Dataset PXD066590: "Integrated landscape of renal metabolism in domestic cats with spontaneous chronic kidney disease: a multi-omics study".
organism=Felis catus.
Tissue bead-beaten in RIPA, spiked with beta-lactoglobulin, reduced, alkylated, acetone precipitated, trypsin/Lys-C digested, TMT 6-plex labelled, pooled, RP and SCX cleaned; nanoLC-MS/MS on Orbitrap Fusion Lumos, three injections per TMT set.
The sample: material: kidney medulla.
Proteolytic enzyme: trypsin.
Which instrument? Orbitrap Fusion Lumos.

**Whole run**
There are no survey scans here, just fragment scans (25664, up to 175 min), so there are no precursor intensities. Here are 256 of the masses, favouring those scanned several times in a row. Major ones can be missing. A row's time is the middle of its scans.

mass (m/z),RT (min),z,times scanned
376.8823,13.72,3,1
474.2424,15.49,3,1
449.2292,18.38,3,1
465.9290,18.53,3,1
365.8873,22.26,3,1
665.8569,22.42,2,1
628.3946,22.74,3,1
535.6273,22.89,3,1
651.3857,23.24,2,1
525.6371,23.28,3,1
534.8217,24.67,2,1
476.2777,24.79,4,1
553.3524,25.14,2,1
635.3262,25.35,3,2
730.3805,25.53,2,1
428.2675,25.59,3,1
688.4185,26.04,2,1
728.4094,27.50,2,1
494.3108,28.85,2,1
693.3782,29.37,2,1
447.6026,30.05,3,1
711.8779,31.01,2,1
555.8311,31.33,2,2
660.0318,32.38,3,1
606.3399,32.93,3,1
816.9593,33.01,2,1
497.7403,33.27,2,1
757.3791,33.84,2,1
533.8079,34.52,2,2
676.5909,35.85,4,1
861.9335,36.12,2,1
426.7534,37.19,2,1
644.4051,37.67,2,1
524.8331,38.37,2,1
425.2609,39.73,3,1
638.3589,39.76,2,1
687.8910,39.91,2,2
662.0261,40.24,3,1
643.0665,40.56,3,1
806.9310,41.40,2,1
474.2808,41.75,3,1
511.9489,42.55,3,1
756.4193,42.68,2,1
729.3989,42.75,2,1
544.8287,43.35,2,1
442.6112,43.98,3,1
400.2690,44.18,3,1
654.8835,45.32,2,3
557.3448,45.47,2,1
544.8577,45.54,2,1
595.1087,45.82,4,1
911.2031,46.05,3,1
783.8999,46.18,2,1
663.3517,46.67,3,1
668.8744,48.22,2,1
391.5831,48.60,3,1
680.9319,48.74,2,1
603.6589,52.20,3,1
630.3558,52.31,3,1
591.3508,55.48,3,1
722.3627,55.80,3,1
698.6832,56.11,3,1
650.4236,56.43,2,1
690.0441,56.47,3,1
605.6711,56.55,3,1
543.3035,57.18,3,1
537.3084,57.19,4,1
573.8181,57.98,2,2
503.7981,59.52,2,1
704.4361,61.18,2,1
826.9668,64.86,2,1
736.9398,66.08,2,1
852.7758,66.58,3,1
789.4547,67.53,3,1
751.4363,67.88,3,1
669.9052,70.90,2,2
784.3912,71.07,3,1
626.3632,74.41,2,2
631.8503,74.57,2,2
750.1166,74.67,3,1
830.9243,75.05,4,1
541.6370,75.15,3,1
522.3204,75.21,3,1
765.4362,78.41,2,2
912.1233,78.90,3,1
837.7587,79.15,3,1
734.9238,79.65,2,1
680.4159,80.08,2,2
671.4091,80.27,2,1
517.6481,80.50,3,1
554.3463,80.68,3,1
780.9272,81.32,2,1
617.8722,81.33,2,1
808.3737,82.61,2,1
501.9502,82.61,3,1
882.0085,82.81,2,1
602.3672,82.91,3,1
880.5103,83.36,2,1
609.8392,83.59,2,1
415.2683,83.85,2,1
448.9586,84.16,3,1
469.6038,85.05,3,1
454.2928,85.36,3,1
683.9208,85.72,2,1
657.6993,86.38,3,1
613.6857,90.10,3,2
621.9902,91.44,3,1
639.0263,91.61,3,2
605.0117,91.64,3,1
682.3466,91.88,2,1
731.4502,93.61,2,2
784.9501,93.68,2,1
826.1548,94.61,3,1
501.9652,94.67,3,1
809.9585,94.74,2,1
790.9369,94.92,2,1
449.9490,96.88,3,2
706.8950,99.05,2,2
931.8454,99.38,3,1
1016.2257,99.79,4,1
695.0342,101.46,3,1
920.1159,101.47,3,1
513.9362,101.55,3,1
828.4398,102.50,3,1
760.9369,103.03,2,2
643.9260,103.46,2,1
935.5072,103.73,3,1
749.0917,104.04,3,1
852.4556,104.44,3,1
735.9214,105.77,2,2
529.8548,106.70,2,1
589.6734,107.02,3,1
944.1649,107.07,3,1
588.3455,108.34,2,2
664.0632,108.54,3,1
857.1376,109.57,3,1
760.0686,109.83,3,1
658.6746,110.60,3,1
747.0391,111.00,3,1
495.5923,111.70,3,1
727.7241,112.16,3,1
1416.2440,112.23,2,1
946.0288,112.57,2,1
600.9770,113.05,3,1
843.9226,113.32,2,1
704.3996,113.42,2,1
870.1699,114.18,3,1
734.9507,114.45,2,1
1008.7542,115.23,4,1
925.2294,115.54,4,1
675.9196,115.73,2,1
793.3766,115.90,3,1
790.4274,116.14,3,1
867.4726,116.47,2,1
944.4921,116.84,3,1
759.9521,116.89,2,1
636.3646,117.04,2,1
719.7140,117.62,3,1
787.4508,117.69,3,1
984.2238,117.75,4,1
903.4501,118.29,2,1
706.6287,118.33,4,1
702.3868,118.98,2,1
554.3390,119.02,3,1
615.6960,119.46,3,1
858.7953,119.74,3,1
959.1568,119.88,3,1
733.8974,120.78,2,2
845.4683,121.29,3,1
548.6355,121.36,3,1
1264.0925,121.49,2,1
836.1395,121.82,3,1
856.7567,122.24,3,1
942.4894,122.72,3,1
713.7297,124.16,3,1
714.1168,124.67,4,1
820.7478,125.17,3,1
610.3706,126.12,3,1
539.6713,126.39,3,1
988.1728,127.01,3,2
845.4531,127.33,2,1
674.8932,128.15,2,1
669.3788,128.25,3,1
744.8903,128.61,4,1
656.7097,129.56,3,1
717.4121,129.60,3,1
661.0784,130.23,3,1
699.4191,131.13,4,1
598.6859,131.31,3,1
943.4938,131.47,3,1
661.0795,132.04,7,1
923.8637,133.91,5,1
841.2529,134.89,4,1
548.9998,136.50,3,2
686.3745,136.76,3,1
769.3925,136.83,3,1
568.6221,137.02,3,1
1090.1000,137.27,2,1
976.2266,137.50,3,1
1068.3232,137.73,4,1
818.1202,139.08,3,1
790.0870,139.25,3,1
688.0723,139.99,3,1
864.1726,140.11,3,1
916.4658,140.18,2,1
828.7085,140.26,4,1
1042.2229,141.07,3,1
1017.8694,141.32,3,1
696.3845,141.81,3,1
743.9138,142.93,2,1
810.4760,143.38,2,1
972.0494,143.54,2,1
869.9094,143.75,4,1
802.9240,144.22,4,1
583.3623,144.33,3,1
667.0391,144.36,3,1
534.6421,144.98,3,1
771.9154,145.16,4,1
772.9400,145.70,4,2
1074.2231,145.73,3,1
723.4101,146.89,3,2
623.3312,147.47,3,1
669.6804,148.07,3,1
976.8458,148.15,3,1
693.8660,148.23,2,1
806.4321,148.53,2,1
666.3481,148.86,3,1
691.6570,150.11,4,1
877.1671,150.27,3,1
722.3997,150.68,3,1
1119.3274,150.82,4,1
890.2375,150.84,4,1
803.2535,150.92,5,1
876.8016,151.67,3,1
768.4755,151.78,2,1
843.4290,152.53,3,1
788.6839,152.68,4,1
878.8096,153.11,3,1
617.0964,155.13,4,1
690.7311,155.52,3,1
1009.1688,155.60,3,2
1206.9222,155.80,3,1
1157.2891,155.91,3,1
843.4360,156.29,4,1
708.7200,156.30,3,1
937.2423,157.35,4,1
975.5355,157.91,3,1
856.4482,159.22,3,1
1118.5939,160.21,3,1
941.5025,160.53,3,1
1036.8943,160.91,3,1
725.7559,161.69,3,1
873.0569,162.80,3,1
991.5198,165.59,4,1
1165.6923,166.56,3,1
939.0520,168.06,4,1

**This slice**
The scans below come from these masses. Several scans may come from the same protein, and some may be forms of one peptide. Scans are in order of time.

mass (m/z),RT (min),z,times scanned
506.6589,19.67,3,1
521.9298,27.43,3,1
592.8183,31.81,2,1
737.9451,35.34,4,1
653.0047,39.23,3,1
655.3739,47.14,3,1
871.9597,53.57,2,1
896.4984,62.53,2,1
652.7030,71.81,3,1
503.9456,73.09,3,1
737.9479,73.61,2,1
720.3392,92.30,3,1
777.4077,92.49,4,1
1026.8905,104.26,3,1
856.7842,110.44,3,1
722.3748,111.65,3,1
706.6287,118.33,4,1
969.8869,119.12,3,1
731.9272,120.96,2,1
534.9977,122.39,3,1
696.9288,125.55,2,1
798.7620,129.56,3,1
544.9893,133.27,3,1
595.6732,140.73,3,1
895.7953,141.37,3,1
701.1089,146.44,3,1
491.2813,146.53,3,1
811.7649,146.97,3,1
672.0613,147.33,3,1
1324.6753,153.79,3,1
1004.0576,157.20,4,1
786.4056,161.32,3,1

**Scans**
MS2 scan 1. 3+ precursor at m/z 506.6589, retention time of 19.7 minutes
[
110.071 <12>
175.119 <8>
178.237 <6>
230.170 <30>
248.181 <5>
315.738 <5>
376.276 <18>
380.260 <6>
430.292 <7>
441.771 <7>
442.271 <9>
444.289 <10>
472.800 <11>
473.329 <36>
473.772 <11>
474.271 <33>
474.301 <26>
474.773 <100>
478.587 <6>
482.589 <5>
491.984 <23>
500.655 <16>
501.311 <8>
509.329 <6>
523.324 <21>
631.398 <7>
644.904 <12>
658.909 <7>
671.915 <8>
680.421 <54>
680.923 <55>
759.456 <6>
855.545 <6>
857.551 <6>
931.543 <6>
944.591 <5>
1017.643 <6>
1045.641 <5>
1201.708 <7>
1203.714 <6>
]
Putative peptide: (+229.16)-K(+229.16)ATGAGTPK(+229.16)
Est. probability: 0.99
Runners-up: -
From: a variant or close relative of H15 domain-containing protein (H1-4, A0ABI7XXE7)
Fragment ions: y1 = 376.276, y2 = 473.329, y4 = 631.398, y6 = 759.456, y8 = 931.543, b3 2+ = 380.260, b5 2+ = 444.289, b6 = 944.591, b6 2+ = 472.800, b7 = 1045.641, b7 2+ = 523.324, a7 = 1017.643, precursor-H2O 3+ = 500.655, intact tag = 230.170

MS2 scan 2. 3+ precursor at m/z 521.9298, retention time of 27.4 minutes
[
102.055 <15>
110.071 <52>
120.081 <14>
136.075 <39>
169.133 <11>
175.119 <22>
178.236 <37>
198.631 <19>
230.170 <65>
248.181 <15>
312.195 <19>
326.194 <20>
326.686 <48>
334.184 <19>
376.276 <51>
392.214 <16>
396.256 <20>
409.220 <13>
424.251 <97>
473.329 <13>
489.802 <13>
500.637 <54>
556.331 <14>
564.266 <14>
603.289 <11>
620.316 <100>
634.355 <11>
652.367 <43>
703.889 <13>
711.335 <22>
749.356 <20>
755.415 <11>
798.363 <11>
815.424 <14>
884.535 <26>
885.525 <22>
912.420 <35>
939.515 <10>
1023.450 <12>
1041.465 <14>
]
Putative peptide: (+229.16)-GHVEYEPNFSR
Est. probability: 0.99
Runners-up: -
From: Gamma-glutamyltransferase 5 (GGT5, A0ABI7ZKF8)
Fragment ions: y1 = 175.119, y3 = 409.220, y5 = 620.316, y6 = 749.356, y7 = 912.420, y8 = 1041.465, b2 = 424.251, b4 = 652.367, b4 2+ = 326.686, b5 = 815.424, y5-NH3 = 603.289, y8-H2O = 1023.450, b4-H2O = 634.355, a2 = 396.256, immonium E = 102.055, immonium H = 110.071, immonium F = 120.081, immonium Y = 136.075, intact tag = 230.170

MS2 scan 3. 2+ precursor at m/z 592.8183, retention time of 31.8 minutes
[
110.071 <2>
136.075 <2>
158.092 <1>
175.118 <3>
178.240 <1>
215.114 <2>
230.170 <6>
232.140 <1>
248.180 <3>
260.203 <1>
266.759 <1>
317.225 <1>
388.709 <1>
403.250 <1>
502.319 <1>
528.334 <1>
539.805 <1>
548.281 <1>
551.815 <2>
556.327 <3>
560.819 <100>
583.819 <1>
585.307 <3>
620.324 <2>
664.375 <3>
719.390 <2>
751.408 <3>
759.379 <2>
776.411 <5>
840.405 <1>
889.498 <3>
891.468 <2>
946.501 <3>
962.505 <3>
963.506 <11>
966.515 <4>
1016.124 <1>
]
Putative peptide: (+229.16)-GM(+15.99)SVYGLGR
Est. probability: 0.90
Runners-up: -
From: Calponin (CNN3, A0ABI7Y7Y3)
Fragment ions: y1 = 175.118, y2 = 232.140, y6 = 664.375, y7 = 751.408, b4 = 620.324, b6 = 840.405, y1-NH3 = 158.092, y2-NH3 = 215.114, y5-NH3 = 548.281, b4-CH4SO = 556.327, b5-CH4SO = 719.390, b6-CH4SO = 776.411, b7-CH4SO = 889.498, precursor-CH4SO 2+ = 560.819, precursor-H2O 2+ = 583.819, immonium Y = 136.075, intact tag = 230.170

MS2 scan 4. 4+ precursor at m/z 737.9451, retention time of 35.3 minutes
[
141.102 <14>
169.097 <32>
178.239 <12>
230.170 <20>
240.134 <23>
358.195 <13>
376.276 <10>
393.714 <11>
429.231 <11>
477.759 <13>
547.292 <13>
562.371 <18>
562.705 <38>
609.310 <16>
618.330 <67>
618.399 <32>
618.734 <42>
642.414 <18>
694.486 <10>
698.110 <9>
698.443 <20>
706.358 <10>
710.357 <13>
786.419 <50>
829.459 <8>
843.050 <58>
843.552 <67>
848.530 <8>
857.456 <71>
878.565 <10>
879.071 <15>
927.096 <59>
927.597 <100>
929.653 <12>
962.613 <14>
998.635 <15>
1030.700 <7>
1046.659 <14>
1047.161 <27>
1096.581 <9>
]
Putative peptide: (+229.16)-SETAPAAPAAPAPAEK(+229.16)TPVK(+229.16)K(+229.16)
Est. probability: 0.99
Runners-up: -
From: H15 domain-containing protein (H1-4, A0ABI7XXE7)
Fragment ions: y1 = 376.276, y4 = 929.653, y5 = 1030.700, y6 2+ = 694.486, y9 2+ = 843.050, y9 3+ = 562.371, y10 2+ = 878.565, y11 2+ = 927.096, y11 3+ = 618.399, y12 2+ = 962.613, y14 2+ = 1046.659, y14 3+ = 698.110, b3 = 547.292, b4 = 618.330, b6 = 786.419, b7 = 857.456, b10 = 1096.581, a7 = 829.459, internal-AP-CO = 141.102, internal-AP = 169.097, internal-APA = 240.134, intact tag = 230.170, y11 3+ isotope = 618.734, y14 3+ isotope = 698.443, y9 2+ isotope = 843.552, y10 2+ isotope = 879.071, y11 2+ isotope = 927.597, y14 2+ isotope = 1047.161

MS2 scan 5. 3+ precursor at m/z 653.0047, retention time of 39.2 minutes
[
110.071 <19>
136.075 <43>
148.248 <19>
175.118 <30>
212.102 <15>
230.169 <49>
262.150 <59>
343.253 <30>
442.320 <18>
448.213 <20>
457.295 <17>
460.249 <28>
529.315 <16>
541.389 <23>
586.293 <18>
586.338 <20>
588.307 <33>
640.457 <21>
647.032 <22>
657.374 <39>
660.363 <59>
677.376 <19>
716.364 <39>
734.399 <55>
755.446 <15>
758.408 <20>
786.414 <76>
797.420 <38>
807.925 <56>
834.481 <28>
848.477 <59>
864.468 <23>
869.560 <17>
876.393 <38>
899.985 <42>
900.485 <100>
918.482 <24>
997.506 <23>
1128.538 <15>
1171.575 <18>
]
Putative peptide: (+229.16)-ALN(+0.98)GAEPNYHSLPSTR
Est. probability: 0.95
Runners-up: -
From: Ragulator complex protein LAMTOR1 (LAMTOR1, A0ABI8A7S9)
Fragment ions: y1 = 175.118, y4 = 460.249, y6 = 660.363, y7 = 797.420, y10 = 1171.575, y10 2+ = 586.293, b3 = 529.315, b4 = 586.338, b5 = 657.374, b6 = 786.414, b8 = 997.506, immonium H = 110.071, immonium Y = 136.075, intact tag = 230.169

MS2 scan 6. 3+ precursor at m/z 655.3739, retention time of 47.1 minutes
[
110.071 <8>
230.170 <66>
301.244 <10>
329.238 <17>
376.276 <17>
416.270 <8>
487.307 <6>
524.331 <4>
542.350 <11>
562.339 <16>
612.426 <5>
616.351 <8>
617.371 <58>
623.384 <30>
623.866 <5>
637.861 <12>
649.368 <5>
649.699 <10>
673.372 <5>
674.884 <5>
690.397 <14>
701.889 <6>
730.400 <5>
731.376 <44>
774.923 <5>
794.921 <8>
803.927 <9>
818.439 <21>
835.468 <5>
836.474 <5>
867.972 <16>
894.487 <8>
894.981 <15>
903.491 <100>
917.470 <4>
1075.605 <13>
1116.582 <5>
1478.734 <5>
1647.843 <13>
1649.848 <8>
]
Putative peptide: (+229.16)-VSAEDWK(+229.16)QGEK(+229.16)
Est. probability: 0.99
Runners-up: -
From: IgA constant region (A0A291NGR8)
Fragment ions: y1 = 376.276, y3 = 562.339, y4 = 690.397, y5 2+ = 524.331, y6 2+ = 617.371, y7 2+ = 674.884, y9 2+ = 774.923, y10 2+ = 818.439, b1 = 329.238, b2 = 416.270, b3 = 487.307, b4 = 616.351, b5 = 731.376, b7 2+ = 637.861, b8 2+ = 701.889, b9 2+ = 730.400, b10 2+ = 794.921, y4-NH3 = 673.372, a1 = 301.244, precursor-H2O 3+ = 649.368, precursor-NH3 3+ = 649.699, intact tag = 230.170

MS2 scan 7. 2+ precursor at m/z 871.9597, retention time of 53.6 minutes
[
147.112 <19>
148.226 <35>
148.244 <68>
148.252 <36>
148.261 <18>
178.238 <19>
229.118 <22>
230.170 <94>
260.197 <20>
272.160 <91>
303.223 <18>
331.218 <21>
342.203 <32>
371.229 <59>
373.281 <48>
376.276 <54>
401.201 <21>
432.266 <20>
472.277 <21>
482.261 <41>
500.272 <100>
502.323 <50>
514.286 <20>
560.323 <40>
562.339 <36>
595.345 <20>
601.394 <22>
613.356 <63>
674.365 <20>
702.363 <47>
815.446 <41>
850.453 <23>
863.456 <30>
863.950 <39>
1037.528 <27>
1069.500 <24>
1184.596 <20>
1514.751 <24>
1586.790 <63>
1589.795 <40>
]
Putative peptide: (+229.16)-TTQFSC(+57.02)NLGEK(+229.16)
Est. probability: 0.90
Runners-up: -
From: Fatty acid binding protein 5 (A0ABI7W789)
Fragment ions: y1 = 376.276, y3 = 562.339, b1 = 331.218, b2 = 432.266, b3 = 560.323, a1 = 303.223, intact tag = 230.170

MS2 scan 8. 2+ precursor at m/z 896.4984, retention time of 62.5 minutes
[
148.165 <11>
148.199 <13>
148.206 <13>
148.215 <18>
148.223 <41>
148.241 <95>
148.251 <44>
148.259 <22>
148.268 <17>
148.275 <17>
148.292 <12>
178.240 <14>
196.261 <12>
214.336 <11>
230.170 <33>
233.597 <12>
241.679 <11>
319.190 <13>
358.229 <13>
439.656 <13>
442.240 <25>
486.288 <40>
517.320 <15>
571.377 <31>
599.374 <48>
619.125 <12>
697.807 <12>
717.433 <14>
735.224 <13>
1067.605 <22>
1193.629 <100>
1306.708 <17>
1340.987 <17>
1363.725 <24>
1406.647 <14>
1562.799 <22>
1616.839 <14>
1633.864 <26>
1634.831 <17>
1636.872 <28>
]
Putative peptide: (+229.16)-QQLQSGRQC(+57.02)TK(+229.16)
Est. probability: 0.90
Runners-up: -
From: Nuclear receptor subfamily 2 group F member 2 (NR2F2, A0ABI7WJF9)
Fragment ions: y8 = 1193.629, y9 = 1306.708, b1 = 358.229, b2 = 486.288, b3 = 599.374, a3 = 571.377, intact tag = 230.170

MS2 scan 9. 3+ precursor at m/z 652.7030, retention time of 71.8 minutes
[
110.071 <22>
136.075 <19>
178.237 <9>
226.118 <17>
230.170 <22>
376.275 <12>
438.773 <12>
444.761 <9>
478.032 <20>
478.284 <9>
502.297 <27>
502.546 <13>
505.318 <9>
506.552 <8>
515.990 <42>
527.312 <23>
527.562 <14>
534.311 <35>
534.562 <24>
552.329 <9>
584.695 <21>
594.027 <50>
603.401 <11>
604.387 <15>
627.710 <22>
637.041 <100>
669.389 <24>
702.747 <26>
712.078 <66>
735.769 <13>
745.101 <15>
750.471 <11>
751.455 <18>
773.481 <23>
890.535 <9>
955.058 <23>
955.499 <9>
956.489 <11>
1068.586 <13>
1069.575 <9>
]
Putative peptide: (+229.16)-GQGPVEGTIHFVQ(+0.98)K(+229.16)
Est. probability: 0.85
Runners-up: -
From: Superoxide dismutase [Cu-Zn] (A0ABI7XFM9)
Fragment ions: y1 = 376.275, y2 = 505.318, y3 = 604.387, y4 = 751.455, y5 2+ = 444.761, b8 = 955.499, b9 = 1068.586, immonium H = 110.071, intact tag = 230.170

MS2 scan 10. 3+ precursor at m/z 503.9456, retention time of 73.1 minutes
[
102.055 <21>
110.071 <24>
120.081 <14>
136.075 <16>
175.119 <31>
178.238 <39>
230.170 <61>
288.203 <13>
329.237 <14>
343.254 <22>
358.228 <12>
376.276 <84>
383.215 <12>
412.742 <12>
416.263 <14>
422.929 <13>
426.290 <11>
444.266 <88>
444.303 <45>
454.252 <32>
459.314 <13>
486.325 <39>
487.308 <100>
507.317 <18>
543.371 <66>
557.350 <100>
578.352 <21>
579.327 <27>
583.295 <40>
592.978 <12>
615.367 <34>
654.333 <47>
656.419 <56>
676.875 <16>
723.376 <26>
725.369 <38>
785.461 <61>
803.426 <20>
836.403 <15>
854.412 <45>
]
Putative peptide: (+229.16)-VDLVEAAEAHAR
Est. probability: 0.99
Runners-up: -
From: Laminin subunit alpha 5 (LAMA5, A0ABI7WF80)
Fragment ions: y1 = 175.119, y3 = 383.215, y4 = 454.252, y5 = 583.295, y6 = 654.333, y7 = 725.369, y8 = 854.412, b1 = 329.237, b2 = 444.266, b3 = 557.350, b4 = 656.419, b5 = 785.461, y8-H2O = 836.403, immonium E = 102.055, immonium H = 110.071, intact tag = 230.170

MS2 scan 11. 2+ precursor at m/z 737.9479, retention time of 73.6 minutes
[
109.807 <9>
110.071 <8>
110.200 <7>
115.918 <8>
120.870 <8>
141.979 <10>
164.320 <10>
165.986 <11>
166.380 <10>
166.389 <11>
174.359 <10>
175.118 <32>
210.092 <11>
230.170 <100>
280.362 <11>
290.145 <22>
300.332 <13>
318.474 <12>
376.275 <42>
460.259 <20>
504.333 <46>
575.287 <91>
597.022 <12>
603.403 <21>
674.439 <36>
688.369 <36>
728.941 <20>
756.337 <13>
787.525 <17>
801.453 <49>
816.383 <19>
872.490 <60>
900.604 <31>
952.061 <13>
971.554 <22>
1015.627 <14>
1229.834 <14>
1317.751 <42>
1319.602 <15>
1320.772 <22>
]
Putative peptide: (+229.16)-TEDIIAVQK(+229.16)
Est. probability: 0.99
Runners-up: -
From: Neprilysin (MME, A0ABI7WS94)
Fragment ions: y1 = 376.275, y2 = 504.333, y3 = 603.403, y4 = 674.439, y5 = 787.525, y6 = 900.604, y7 = 1015.627, b2 = 460.259, b3 = 575.287, b4 = 688.369, b5 = 801.453, b6 = 872.490, b7 = 971.554, precursor-H2O 2+ = 728.941, intact tag = 230.170

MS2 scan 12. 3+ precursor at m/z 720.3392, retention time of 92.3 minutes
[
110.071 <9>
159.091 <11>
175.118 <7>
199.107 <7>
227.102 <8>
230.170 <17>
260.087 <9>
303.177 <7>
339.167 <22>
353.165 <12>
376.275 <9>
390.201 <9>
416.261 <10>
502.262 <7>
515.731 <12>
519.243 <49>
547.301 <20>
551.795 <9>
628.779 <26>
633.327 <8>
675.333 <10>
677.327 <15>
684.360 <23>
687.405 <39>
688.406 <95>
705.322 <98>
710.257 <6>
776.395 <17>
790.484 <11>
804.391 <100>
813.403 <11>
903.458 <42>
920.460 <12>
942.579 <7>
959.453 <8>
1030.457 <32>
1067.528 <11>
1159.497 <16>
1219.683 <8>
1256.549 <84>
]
Putative peptide: (+229.16)-C(+57.02)EWVVPEGC(+57.02)EHMLAGR
Est. probability: 0.99
Runners-up: -
From: Sushi domain-containing protein (A0ABI7W889)
Fragment ions: y1 = 175.118, y3 = 303.177, y4 = 416.261, y5 = 547.301, y6 = 684.360, y7 = 813.403, y9 = 1030.457, y9 2+ = 515.731, y10 = 1159.497, y11 = 1256.549, y11 2+ = 628.779, b1 = 390.201, b2 = 519.243, b3 = 705.322, b4 = 804.391, b5 = 903.458, a3 = 677.327, a4 = 776.395, internal-PE-CO = 199.107, internal-PE = 227.102, internal-PEGC(+57.02)EH = 710.257, immonium H = 110.071, immonium W = 159.091, intact tag = 230.170

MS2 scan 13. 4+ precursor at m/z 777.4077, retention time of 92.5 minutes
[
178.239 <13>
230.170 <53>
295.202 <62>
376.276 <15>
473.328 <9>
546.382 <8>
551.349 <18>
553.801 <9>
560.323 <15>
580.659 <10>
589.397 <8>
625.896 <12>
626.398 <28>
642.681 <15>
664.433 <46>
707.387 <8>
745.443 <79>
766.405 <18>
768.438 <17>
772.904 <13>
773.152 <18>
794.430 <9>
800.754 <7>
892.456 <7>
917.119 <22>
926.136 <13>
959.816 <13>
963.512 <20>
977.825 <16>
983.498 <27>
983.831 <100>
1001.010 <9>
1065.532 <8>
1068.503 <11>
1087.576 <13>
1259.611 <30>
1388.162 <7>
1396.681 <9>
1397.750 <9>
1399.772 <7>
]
Putative peptide: (+229.16)-TTQFSC(+57.02)NLGEK(+229.16)FEETTADGRK(+229.16)
Est. probability: 0.99
Runners-up: -
From: Fatty acid binding protein 5 (A0ABI7W789)
Fragment ions: y1 = 376.276, y3 = 589.397, y3 2+ = 295.202, y8 2+ = 553.801, y11 3+ = 580.659, y13 2+ = 963.512, y13 3+ = 642.681, y19 3+ = 892.456, y20 3+ = 926.136, b3 = 560.323, b4 = 707.387, b5 = 794.430, b7 = 1068.503, b13 2+ = 1001.010, b14 2+ = 1065.532, b18 2+ = 1259.611, precursor-H2O 4+ = 772.904, precursor-NH3 4+ = 773.152, intact tag = 230.170

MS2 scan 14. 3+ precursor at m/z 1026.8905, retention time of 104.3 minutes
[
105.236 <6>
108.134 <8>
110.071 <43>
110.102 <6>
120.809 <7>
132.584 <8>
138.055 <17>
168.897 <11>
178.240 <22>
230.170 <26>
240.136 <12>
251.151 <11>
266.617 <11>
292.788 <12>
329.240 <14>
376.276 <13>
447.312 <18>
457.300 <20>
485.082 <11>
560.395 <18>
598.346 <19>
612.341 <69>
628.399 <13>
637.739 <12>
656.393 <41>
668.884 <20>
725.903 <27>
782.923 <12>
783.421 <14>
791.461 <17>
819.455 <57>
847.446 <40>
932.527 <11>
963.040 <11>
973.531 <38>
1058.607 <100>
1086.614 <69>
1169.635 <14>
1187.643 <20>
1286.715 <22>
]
Putative peptide: (+229.16)-VQAQYPGIHINNEVVEPSGEQIAK(+229.16)
Est. probability: 0.99
Runners-up: -
From: Histamine N-methyltransferase (HNMT, A0ABI7YUR2)
Fragment ions: y1 = 376.276, y2 = 447.312, y3 = 560.395, y8 = 1058.607, y9 = 1187.643, y10 = 1286.715, b1 = 329.240, b2 = 457.300, b4 = 656.393, b5 = 819.455, b7 = 973.531, b8 = 1086.614, b9 2+ = 612.341, b10 2+ = 668.884, b11 2+ = 725.903, b12 2+ = 782.923, b13 2+ = 847.446, y9-H2O = 1169.635, a4 = 628.399, a5 = 791.461, internal-IH = 251.151, immonium H = 110.071, intact tag = 230.170, b12 2+ isotope = 783.421

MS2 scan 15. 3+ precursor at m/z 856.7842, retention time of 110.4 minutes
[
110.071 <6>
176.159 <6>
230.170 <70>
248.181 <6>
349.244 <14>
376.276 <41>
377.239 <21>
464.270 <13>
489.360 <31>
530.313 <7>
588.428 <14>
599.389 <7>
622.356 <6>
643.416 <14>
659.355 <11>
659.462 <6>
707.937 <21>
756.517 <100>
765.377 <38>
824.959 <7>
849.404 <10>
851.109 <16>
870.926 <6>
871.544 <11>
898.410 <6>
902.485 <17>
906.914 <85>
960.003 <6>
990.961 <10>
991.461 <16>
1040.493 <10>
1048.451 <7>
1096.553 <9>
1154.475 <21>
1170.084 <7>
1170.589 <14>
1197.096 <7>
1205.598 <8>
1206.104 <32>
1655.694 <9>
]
Putative peptide: (+229.16)-FSWDNC(+57.02)DEGK(+229.16)DPAVIK(+229.16)
Est. probability: 0.99
Runners-up: -
From: MD-2-related lipid-recognition domain-containing protein (GM2A, A0ABI7ZVF6)
Fragment ions: y1 = 376.276, y2 = 489.360, y3 = 588.428, y4 = 659.462, y5 = 756.517, y6 = 871.544, y8 2+ = 643.416, y9 2+ = 707.937, y12 2+ = 902.485, y13 2+ = 960.003, y15 2+ = 1096.553, b1 = 377.239, b2 = 464.270, b4 = 765.377, b7 = 1154.475, b10 2+ = 849.404, b11 2+ = 906.914, b13 2+ = 990.961, b14 2+ = 1040.493, b11-NH3 2+ = 898.410, a1 = 349.244, a3 = 622.356, precursor-NH3 3+ = 851.109, internal-GK(+229.16)D = 530.313, internal-DEGK(+229.16) = 659.355, intact tag = 230.170, b13 2+ isotope = 991.461

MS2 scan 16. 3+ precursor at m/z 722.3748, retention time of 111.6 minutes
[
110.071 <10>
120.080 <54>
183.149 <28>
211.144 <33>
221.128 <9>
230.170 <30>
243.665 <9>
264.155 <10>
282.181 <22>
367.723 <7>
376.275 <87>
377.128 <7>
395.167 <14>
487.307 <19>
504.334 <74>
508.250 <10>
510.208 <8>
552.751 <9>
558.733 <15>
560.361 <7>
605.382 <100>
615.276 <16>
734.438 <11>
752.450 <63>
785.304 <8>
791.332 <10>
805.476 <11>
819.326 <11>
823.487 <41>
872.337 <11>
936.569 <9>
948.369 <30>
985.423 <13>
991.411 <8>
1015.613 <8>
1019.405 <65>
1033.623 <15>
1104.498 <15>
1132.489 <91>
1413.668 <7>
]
Putative peptide: FSC(+57.02)MVGHEALPLAFTQK(+229.16)
Est. probability: 0.99
Runners-up: -
From: IgA constant region (A0A291NGR8)
Fragment ions: y1 = 376.275, y2 = 504.334, y3 = 605.382, y4 = 752.450, y5 = 823.487, y6 = 936.569, y7 = 1033.623, b7 = 819.326, b8 = 948.369, b9 = 1019.405, b9 2+ = 510.208, b10 = 1132.489, b11 2+ = 615.276, b13 = 1413.668, y2-NH3 = 487.307, y4-H2O = 734.438, y4-H2O 2+ = 367.723, y5-H2O = 805.476, y7-H2O = 1015.613, b3-H2O = 377.128, a7 = 791.332, a9 = 991.411, a10 = 1104.498, internal-LP-CO = 183.149, internal-LP = 211.144, internal-ALP = 282.181, internal-GHEA = 395.167, immonium H = 110.071, immonium F = 120.080, intact tag = 230.170

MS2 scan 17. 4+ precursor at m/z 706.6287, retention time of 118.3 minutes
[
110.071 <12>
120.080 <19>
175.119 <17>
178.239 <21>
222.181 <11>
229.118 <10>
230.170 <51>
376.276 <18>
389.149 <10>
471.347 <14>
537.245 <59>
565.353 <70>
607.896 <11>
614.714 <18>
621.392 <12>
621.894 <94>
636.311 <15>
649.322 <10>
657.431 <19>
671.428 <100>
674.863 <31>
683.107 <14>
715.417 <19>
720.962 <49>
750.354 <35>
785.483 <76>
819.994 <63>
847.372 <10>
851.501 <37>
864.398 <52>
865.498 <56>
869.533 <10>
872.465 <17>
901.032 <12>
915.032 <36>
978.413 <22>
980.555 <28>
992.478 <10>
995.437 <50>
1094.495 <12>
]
Putative peptide: K(+229.16)LEDGK(+229.16)LVVEC(+57.02)VMNNVTC(+57.02)TR
Est. probability: 0.80
Runners-up: (+229.16)-KLEDGK(+229.16)LVVEC(+57.02)VMNNVTC(+57.02)TR, probability 0.20
From: Fatty acid binding protein 5 (A0ABI7W789)
Fragment ions, assuming the first: y1 = 175.119, y4 = 537.245, y5 = 636.311, y6 = 750.354, y7 = 864.398, y8 = 995.437, b2 = 471.347, b4 = 715.417, b6 2+ = 565.353, b7 2+ = 621.894, b8 2+ = 671.428, b9 2+ = 720.962, b10 2+ = 785.483, b11 2+ = 865.498, b12 2+ = 915.032, b13 2+ = 980.555, y7-NH3 = 847.372, y8-NH3 = 978.413, internal-VE = 229.118, internal-VEC(+57.02) = 389.149, intact tag = 230.170

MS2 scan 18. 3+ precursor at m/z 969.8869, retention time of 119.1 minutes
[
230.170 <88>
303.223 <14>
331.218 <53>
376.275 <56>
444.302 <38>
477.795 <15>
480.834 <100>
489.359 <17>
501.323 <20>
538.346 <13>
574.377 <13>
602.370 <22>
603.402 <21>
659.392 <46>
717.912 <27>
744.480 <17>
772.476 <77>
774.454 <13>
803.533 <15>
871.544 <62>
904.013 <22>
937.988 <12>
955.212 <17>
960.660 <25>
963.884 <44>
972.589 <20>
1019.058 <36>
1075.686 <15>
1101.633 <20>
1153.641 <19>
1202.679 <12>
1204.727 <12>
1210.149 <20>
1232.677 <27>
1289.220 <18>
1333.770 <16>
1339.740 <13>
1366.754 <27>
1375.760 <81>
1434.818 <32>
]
Putative peptide: no reliable match

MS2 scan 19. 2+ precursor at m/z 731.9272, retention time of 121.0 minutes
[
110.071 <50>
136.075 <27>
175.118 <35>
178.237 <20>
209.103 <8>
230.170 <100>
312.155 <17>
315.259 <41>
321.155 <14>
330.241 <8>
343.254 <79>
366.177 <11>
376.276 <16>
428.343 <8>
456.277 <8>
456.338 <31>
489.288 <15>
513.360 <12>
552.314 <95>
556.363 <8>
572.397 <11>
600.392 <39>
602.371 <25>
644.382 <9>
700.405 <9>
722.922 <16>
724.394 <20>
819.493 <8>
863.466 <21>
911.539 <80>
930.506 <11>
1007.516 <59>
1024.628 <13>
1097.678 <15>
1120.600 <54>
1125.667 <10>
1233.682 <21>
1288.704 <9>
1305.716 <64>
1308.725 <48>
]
Putative peptide: (+229.16)-LIGSPVDLTYR
Est. probability: 0.99
Runners-up: -
From: NADH-ubiquinone oxidoreductase 75 kDa subunit, mitochondrial (NDUFS1, A0ABI7ZB33)
Fragment ions: y1 = 175.118, y4 = 552.314, y7 = 863.466, y9 = 1007.516, y10 = 1120.600, b1 = 343.254, b2 = 456.338, b3 = 513.360, b4 = 600.392, b7 = 911.539, b8 = 1024.628, b9 = 1125.667, y2-NH3 = 321.155, a1 = 315.259, a2 = 428.343, a4 = 572.397, a9 = 1097.678, precursor-H2O 2+ = 722.922, internal-PVD = 312.155, immonium Y = 136.075, intact tag = 230.170

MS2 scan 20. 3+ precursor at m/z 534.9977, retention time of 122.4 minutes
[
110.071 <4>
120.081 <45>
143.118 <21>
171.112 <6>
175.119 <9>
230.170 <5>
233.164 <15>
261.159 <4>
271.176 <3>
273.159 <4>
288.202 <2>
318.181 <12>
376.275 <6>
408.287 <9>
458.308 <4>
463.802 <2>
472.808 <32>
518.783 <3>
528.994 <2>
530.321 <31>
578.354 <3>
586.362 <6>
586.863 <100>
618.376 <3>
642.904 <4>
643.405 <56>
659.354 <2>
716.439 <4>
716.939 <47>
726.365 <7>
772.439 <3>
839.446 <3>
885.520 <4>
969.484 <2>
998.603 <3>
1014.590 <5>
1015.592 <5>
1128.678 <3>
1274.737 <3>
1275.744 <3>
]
Putative peptide: GLFIIDEK(+229.16)GILR
Est. probability: 0.99
Runners-up: -
From: Peroxiredoxin-1 (PRDX1, A0ABI8A017)
Fragment ions: y1 = 175.119, y2 = 288.202, y4 = 458.308, y5 2+ = 408.287, y6 2+ = 472.808, y7 2+ = 530.321, y8 2+ = 586.863, y9 2+ = 643.405, y10 2+ = 716.939, b2 = 171.112, b3 = 318.181, y2-NH3 = 271.176, y6-H2O 2+ = 463.802, y8-NH3 2+ = 578.354, a2 = 143.118, precursor-H2O 3+ = 528.994, internal-LF-CO = 233.164, internal-LF = 261.159, internal-DEK(+229.16)G = 659.354, immonium F = 120.081, intact tag = 230.170

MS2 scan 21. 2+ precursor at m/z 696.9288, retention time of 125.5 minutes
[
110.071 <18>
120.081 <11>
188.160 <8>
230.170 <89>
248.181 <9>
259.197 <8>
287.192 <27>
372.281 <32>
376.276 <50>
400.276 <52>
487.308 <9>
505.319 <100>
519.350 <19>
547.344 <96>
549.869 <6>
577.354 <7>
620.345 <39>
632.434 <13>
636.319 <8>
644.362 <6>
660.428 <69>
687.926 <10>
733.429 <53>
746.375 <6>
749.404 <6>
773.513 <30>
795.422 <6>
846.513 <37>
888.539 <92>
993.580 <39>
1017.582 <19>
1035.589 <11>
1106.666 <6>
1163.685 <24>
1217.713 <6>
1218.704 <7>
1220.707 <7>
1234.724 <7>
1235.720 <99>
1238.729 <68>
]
Putative peptide: (+229.16)-GLFIIDEK(+229.16)
Est. probability: 0.99
Runners-up: -
From: Peroxiredoxin-1 (PRDX1, A0ABI8A017)
Fragment ions: y1 = 376.276, y2 = 505.319, y3 = 620.345, y4 = 733.429, y5 = 846.513, y6 = 993.580, y7 = 1106.666, b1 = 287.192, b2 = 400.276, b3 = 547.344, b4 = 660.428, b5 = 773.513, b6 = 888.539, b7 = 1017.582, y2-H2O = 487.308, a1 = 259.197, a2 = 372.281, a3 = 519.350, a4 = 632.434, precursor-H2O 2+ = 687.926, immonium F = 120.081, intact tag = 230.170

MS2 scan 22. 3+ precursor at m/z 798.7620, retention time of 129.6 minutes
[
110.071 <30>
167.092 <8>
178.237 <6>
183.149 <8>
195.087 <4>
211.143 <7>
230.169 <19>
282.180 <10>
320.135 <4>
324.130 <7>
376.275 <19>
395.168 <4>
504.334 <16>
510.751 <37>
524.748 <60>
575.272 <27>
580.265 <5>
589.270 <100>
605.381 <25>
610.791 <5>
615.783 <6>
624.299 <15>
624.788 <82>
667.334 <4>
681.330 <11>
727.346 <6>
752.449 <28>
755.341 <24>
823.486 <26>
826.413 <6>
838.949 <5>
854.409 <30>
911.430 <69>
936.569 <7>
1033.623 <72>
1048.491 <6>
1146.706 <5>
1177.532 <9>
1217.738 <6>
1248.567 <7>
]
Against scan 16, this peptide measures about 229.16 Da heavier. The peaks in common include that scan's y1, y2, y3, y4, y5, y6 and y7. Shifted by that mass, divided by the ion's charge: that scan's b7 to 1048.491, b8 to 1177.532, b9 to 1248.567, b9 2+ to 624.788.
Putative peptide: (+229.16)-FSC(+57.02)MVGHEALPLAFTQK(+229.16)
Est. probability: 0.99
Runners-up: -
From: IgA constant region (A0A291NGR8)
Fragment ions: y1 = 376.275, y2 = 504.334, y3 = 605.381, y4 = 752.449, y5 = 823.486, y6 = 936.569, y7 = 1033.623, y8 = 1146.706, y9 = 1217.738, b3 = 624.299, b4 = 755.341, b5 = 854.409, b6 = 911.430, b7 = 1048.491, b7 2+ = 524.748, b8 = 1177.532, b8 2+ = 589.270, b9 = 1248.567, b9 2+ = 624.788, b10 2+ = 681.330, b8-H2O 2+ = 580.265, b9-H2O 2+ = 615.783, a4 = 727.346, a5 = 826.413, internal-GH-CO = 167.092, internal-LP-CO = 183.149, internal-GH = 195.087, internal-LP = 211.143, internal-ALP = 282.180, internal-GHE = 324.130, internal-GHEA = 395.168, immonium H = 110.071, intact tag = 230.169

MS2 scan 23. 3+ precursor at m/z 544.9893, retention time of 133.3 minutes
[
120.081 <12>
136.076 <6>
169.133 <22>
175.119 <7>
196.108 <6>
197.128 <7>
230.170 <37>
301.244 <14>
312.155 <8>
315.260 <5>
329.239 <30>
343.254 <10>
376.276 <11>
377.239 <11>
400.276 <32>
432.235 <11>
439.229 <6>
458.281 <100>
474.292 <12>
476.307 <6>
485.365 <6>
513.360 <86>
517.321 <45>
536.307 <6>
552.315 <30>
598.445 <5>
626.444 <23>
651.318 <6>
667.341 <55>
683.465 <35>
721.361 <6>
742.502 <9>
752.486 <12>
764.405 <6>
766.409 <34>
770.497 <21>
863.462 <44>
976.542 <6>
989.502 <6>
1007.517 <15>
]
Against scan 19, the neutral mass is about 170.11 Da heavier. Shared peaks include scan 19's y1, y4, y7 and y9. Moved by the same mass: that scan's b1 to 513.360 (b3 here), b2 to 626.444 (b4 here), b3 to 683.465 (b5 here), b4 to 770.497 (b6 here).
Putative peptide: (+229.16)-VALIGSPVDLTYR
Est. probability: 0.99
Runners-up: -
From: NADH-ubiquinone oxidoreductase 75 kDa subunit, mitochondrial (NDUFS1, A0ABI7ZB33)
Fragment ions: y1 = 175.119, y3 = 439.229, y4 = 552.315, y5 = 667.341, y6 = 766.409, y7 = 863.462, y7 2+ = 432.235, y9 = 1007.517, b1 = 329.239, b2 = 400.276, b3 = 513.360, b4 = 626.444, b5 = 683.465, b6 = 770.497, y9-H2O = 989.502, b6-H2O = 752.486, a1 = 301.244, a3 = 485.365, a4 = 598.445, a6 = 742.502, internal-PV-CO = 169.133, internal-PV = 197.128, internal-PVD = 312.155, immonium Y = 136.076, intact tag = 230.170

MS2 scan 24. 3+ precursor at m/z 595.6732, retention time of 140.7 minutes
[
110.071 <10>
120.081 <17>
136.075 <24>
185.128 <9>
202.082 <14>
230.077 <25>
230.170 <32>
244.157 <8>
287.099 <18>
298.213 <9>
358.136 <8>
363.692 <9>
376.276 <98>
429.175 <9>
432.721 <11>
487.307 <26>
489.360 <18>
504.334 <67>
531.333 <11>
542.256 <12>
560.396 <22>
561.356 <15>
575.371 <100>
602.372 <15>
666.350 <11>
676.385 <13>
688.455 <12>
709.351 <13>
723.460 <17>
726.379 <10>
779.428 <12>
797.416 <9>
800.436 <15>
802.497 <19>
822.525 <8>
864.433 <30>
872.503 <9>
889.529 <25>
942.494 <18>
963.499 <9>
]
Putative peptide: NDGAAILAAVSNIAQK(+229.16)
Est. probability: 0.99
Runners-up: -
From: NADH-ubiquinone oxidoreductase 75 kDa subunit, mitochondrial (NDUFS1, A0ABI7ZB33)
Fragment ions: y1 = 376.276, y2 = 504.334, y3 = 575.371, y4 = 688.455, y5 = 802.497, y6 = 889.529, b2 = 230.077, b3 = 287.099, b4 = 358.136, b5 = 429.175, b6 = 542.256, b8 = 726.379, b9 = 797.416, y2-NH3 = 487.307, y2-NH3 2+ = 244.157, y6-NH3 = 872.503, b8-NH3 = 709.351, a2 = 202.082, internal-AI = 185.128, internal-AIL = 298.213, intact tag = 230.170

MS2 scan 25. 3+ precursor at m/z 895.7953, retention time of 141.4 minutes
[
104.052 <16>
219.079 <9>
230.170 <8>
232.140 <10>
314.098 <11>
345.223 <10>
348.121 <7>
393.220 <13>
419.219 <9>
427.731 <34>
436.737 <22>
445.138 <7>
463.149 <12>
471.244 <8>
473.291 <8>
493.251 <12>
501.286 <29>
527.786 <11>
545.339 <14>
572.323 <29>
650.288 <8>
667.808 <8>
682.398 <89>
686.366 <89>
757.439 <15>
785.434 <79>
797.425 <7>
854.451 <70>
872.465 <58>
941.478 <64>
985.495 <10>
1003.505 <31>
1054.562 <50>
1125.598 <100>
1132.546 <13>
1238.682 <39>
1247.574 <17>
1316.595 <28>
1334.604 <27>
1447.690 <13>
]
Putative peptide: (+229.16)-DGVANVSMEDSLIALSGDHSIIGR
Est. probability: 0.99
Runners-up: -
From: Superoxide dismutase [Cu-Zn] (A0ABI7XFM9)
Fragment ions: y2 = 232.140, y3 = 345.223, y5 = 545.339, y6 = 682.398, y7 = 797.425, y8 = 854.451, y8 2+ = 427.731, y9 = 941.478, y9 2+ = 471.244, y10 = 1054.562, y10 2+ = 527.786, y11 = 1125.598, y12 = 1238.682, b3 = 501.286, b4 = 572.323, b5 = 686.366, b6 = 785.434, b7 = 872.465, b8 = 1003.505, b9 = 1132.546, b10 = 1247.574, b11 = 1334.604, b12 = 1447.690, b8-H2O = 985.495, b11-H2O = 1316.595, a3 = 473.291, a6 = 757.439, internal-SM = 219.079, internal-SME = 348.121, internal-SMED = 463.149, immonium M = 104.052, intact tag = 230.170

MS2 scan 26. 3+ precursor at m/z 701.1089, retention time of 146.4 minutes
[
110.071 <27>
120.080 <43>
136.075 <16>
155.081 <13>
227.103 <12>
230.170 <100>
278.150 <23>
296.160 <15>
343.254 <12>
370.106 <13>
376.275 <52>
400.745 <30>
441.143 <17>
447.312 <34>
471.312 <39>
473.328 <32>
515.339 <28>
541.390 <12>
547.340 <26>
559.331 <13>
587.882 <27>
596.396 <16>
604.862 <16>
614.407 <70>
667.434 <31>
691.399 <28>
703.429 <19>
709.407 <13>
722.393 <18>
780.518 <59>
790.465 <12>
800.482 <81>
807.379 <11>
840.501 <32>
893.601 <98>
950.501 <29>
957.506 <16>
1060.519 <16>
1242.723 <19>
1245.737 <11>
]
Putative peptide: no peptide assigned

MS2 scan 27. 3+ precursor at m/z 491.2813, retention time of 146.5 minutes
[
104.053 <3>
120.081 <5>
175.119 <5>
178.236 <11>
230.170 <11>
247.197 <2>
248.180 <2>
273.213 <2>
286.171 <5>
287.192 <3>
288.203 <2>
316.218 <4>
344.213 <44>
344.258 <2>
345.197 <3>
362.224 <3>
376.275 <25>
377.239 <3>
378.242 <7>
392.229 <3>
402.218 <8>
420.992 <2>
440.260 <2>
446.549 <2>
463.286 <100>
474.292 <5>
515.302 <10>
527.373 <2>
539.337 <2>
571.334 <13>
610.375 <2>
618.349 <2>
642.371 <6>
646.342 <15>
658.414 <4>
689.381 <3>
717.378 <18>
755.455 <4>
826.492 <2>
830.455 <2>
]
Putative peptide: (+229.16)-GDIMAIAPWIR
Est. probability: 0.99
Runners-up: -
From: Solute carrier family 23 member 1 (SLC23A1, A0ABI7ZQD3)
Fragment ions: y1 = 175.119, y2 = 288.203, y4 = 571.334, y4 2+ = 286.171, y5 = 642.371, y6 = 755.455, y7 = 826.492, b1 = 287.192, b2 = 402.218, b3 = 515.302, b4 = 646.342, b5 = 717.378, a4 = 618.349, a5 = 689.381, immonium M = 104.053, intact tag = 230.170

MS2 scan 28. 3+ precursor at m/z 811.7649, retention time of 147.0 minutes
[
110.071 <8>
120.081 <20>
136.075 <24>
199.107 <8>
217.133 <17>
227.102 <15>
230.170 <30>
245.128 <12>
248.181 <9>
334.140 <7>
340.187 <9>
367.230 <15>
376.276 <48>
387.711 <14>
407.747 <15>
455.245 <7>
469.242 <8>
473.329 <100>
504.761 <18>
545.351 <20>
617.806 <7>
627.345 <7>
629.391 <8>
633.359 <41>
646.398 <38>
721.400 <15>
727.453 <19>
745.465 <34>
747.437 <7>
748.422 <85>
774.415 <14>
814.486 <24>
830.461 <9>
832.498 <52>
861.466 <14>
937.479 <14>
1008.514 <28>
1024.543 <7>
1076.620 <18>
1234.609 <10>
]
Putative peptide: (+229.16)-TTITVSPFFGEYDIC(+57.02)PK(+229.16)
Est. probability: 0.99
Runners-up: -
From: PNPLA domain-containing protein (MMP23B, A0ABI7YDC0)
Fragment ions: y1 = 376.276, y2 = 473.329, y3 = 633.359, y5 = 861.466, y6 = 1024.543, b3 = 545.351, b4 = 646.398, b5 = 745.465, b6 = 832.498, b8 = 1076.620, b5-H2O = 727.453, b6-H2O = 814.486, internal-PF-CO = 217.133, internal-PF = 245.128, internal-FGE = 334.140, immonium F = 120.081, immonium Y = 136.075, intact tag = 230.170

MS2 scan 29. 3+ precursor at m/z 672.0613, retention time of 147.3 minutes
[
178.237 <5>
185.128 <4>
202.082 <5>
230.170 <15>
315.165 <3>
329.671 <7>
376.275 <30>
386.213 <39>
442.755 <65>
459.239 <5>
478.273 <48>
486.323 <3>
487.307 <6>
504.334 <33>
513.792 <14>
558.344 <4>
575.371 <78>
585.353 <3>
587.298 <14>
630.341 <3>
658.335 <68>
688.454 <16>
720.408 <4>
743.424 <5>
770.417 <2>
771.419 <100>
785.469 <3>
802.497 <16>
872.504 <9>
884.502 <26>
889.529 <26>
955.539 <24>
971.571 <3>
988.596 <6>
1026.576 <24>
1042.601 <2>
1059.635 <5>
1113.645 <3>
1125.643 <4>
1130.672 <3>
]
Relative to scan 24, this peptide measures about 229.16 Da heavier. Shared peaks include scan 24's y1, y2, y3, y4, y5 and y6. Moved by the same mass: that scan's b2 to 459.239, b4 to 587.298, b5 to 658.335, b6 to 771.419, b8 to 955.539.
Putative peptide: (+229.16)-NDGAAILAAVSNIAQK(+229.16)
Est. probability: 0.99
Runners-up: -
From: NADH-ubiquinone oxidoreductase 75 kDa subunit, mitochondrial (NDUFS1, A0ABI7ZB33)
Fragment ions: y1 = 376.275, y2 = 504.334, y3 = 575.371, y4 = 688.454, y5 = 802.497, y6 = 889.529, y7 = 988.596, y8 = 1059.635, y9 = 1130.672, b2 = 459.239, b4 = 587.298, b5 = 658.335, b6 = 771.419, b7 = 884.502, b8 = 955.539, b9 = 1026.576, b10 = 1125.643, y2-H2O = 486.323, y2-NH3 = 487.307, y3-NH3 = 558.344, y5-NH3 = 785.469, y6-NH3 = 872.504, y7-NH3 = 971.571, y8-NH3 = 1042.601, y9-NH3 = 1113.645, a5 = 630.341, a6 = 743.424, internal-AI = 185.128, internal-SN = 202.082, internal-SNI = 315.165, intact tag = 230.170

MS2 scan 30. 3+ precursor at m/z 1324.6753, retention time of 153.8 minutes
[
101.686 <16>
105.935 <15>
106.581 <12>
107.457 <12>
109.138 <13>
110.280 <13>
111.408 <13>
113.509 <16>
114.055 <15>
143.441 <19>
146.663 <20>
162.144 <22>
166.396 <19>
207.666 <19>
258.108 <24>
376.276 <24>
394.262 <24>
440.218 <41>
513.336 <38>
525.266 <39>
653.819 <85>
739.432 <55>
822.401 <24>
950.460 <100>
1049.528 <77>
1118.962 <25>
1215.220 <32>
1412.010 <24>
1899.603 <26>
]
Putative peptide: not identified

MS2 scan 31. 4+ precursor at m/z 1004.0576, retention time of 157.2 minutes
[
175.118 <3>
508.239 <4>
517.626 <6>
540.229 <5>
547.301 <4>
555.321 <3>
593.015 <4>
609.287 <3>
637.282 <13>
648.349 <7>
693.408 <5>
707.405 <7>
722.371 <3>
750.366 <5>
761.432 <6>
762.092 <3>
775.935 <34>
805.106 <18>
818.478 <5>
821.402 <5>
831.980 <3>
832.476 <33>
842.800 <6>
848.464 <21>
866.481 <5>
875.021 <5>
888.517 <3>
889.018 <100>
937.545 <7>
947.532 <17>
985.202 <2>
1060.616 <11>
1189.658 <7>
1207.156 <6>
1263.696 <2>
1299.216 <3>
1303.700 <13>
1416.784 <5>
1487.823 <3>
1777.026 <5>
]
Putative peptide: (+229.16)-VLENTFRPQVHLLPPPSEELALNELVSLTC(+57.02)LVR
Est. probability: 0.99
Runners-up: -
From: IgA constant region (A0A291NGR8)
Fragment ions: y1 = 175.118, y4 = 547.301, y5 = 648.349, y6 = 761.432, y7 = 848.464, y8 = 947.532, y9 = 1060.616, y10 = 1189.658, y11 = 1303.700, y12 = 1416.784, y13 = 1487.823, b10 2+ = 707.405, b11 2+ = 775.935, b11 3+ = 517.626, b12 2+ = 832.476, b12 3+ = 555.321, b13 = 1777.026, b13 2+ = 889.018, b13 3+ = 593.015, b14 2+ = 937.545, b18 3+ = 762.092, b19 2+ = 1207.156, b19 3+ = 805.106, b20 2+ = 1263.696, b20 3+ = 842.800, b21 2+ = 1299.216, b21 3+ = 866.481, b24 3+ = 985.202, internal-PPPSE = 508.239, internal-PPSEE = 540.229, internal-PPPSEE = 637.282

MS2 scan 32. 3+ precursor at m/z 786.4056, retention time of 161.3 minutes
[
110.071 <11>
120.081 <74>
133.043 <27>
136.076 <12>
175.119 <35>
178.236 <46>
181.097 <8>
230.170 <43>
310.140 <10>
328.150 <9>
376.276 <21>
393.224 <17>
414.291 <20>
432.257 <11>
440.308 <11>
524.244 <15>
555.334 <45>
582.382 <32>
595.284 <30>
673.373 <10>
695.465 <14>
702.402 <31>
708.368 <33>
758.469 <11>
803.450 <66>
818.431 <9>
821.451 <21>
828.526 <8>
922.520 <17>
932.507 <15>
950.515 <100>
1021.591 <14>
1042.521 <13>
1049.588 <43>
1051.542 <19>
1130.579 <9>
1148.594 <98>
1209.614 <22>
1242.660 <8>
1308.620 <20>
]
Putative peptide: (+229.16)-PLDFTFVC(+57.02)PTEIIAFSDR
Est. probability: 0.99
Runners-up: -
From: Peroxiredoxin-1 (PRDX1, A0ABI8A017)
Fragment ions: y1 = 175.119, y4 = 524.244, y5 = 595.284, y6 = 708.368, y7 = 821.451, y9 = 1051.542, y10 = 1148.594, y11 = 1308.620, b2 = 440.308, b3 = 555.334, b4 = 702.402, b5 = 803.450, b6 = 950.515, b7 = 1049.588, b8 = 1209.614, y10-H2O = 1130.579, b6-H2O = 932.507, a6 = 922.520, a7 = 1021.591, internal-PTE-H2O = 310.140, internal-PTE = 328.150, immonium F = 120.081, immonium C(cam) = 133.043, intact tag = 230.170

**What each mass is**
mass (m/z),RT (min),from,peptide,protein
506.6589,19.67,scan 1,(+229.16)-K(+229.16)ATGAGTPK(+229.16),a variant or close relative of H1-4
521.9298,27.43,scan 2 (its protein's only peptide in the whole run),(+229.16)-GHVEYEPNFSR,GGT5 (rests on one peptide)
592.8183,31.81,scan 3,(+229.16)-GM(+15.99)SVYGLGR,CNN3
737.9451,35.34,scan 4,(+229.16)-SETAPAAPAAPAPAEK(+229.16)TPVK(+229.16)K(+229.16),H1-4
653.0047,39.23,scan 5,(+229.16)-ALN(+0.98)GAEPNYHSLPSTR,LAMTOR1
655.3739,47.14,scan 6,(+229.16)-VSAEDWK(+229.16)QGEK(+229.16),IgA constant region (A0A291NGR8)
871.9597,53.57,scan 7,(+229.16)-TTQFSC(+57.02)NLGEK(+229.16),Fatty acid binding protein 5 (A0ABI7W789)
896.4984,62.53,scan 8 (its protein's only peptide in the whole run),(+229.16)-QQLQSGRQC(+57.02)TK(+229.16),NR2F2 (rests on one peptide)
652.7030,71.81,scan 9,(+229.16)-GQGPVEGTIHFVQ(+0.98)K(+229.16),Superoxide dismutase [Cu-Zn] (A0ABI7XFM9)
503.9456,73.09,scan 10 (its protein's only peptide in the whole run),(+229.16)-VDLVEAAEAHAR,LAMA5 (rests on one peptide)
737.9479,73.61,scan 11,(+229.16)-TEDIIAVQK(+229.16),MME
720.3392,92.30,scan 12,(+229.16)-C(+57.02)EWVVPEGC(+57.02)EHMLAGR,Sushi domain-containing protein (A0ABI7W889)
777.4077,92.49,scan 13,(+229.16)-TTQFSC(+57.02)NLGEK(+229.16)FEETTADGRK(+229.16),Fatty acid binding protein 5 (A0ABI7W789)
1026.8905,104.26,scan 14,(+229.16)-VQAQYPGIHINNEVVEPSGEQIAK(+229.16),HNMT
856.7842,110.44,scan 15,(+229.16)-FSWDNC(+57.02)DEGK(+229.16)DPAVIK(+229.16),GM2A
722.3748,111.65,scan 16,FSC(+57.02)MVGHEALPLAFTQK(+229.16),IgA constant region (A0A291NGR8)
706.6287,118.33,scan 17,K(+229.16)LEDGK(+229.16)LVVEC(+57.02)VMNNVTC(+57.02)TR (site uncertain),Fatty acid binding protein 5 (A0ABI7W789)
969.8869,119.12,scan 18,unlabelled,-
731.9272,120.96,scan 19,(+229.16)-LIGSPVDLTYR,NDUFS1
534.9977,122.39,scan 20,GLFIIDEK(+229.16)GILR,PRDX1
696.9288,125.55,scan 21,(+229.16)-GLFIIDEK(+229.16),PRDX1
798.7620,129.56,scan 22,(+229.16)-FSC(+57.02)MVGHEALPLAFTQK(+229.16),IgA constant region (A0A291NGR8)
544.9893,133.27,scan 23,(+229.16)-VALIGSPVDLTYR,NDUFS1
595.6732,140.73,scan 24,NDGAAILAAVSNIAQK(+229.16),NDUFS1
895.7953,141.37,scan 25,(+229.16)-DGVANVSMEDSLIALSGDHSIIGR,Superoxide dismutase [Cu-Zn] (A0ABI7XFM9)
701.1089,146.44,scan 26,unlabelled,-
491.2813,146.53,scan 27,(+229.16)-GDIMAIAPWIR,SLC23A1
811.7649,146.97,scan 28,(+229.16)-TTITVSPFFGEYDIC(+57.02)PK(+229.16),MMP23B
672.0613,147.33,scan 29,(+229.16)-NDGAAILAAVSNIAQK(+229.16),NDUFS1
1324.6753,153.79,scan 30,unlabelled,-
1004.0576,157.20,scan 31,(+229.16)-VLENTFRPQVHLLPPPSEELALNELVSLTC(+57.02)LVR,IgA constant region (A0A291NGR8)
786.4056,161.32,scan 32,(+229.16)-PLDFTFVC(+57.02)PTEIIAFSDR,PRDX1

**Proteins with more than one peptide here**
- Scans 1 and 4: 2 peptides of H15 domain-containing protein (H1-4, A0ABI7XXE7) or of its close relatives.
- Scans 6, 16, 22 and 31: 3 peptides of IgA constant region (A0A291NGR8). These scans cover residues 253-285 and 332-359 of its 385 residues.
- Scans 7, 13 and 17: 3 peptides of Fatty acid binding protein 5 (A0ABI7W789). These scans cover residues 257-277 and 305-324 of its 330 residues.
- Scans 9 and 25: 2 peptides of Superoxide dismutase [Cu-Zn] (A0ABI7XFM9). These scans cover residues 11-24 and 107-130 of its 168 residues.
- Scans 19, 23, 24 and 29: 3 peptides of NADH-ubiquinone oxidoreductase 75 kDa subunit, mitochondrial (NDUFS1, A0ABI7ZB33). These scans cover residues 393-405 and 448-463 of its 691 residues.
- Scans 20, 21 and 32: 3 peptides of Peroxiredoxin-1 (PRDX1, A0ABI8A017). These scans cover residues 60-77 and 144-155 of its 214 residues.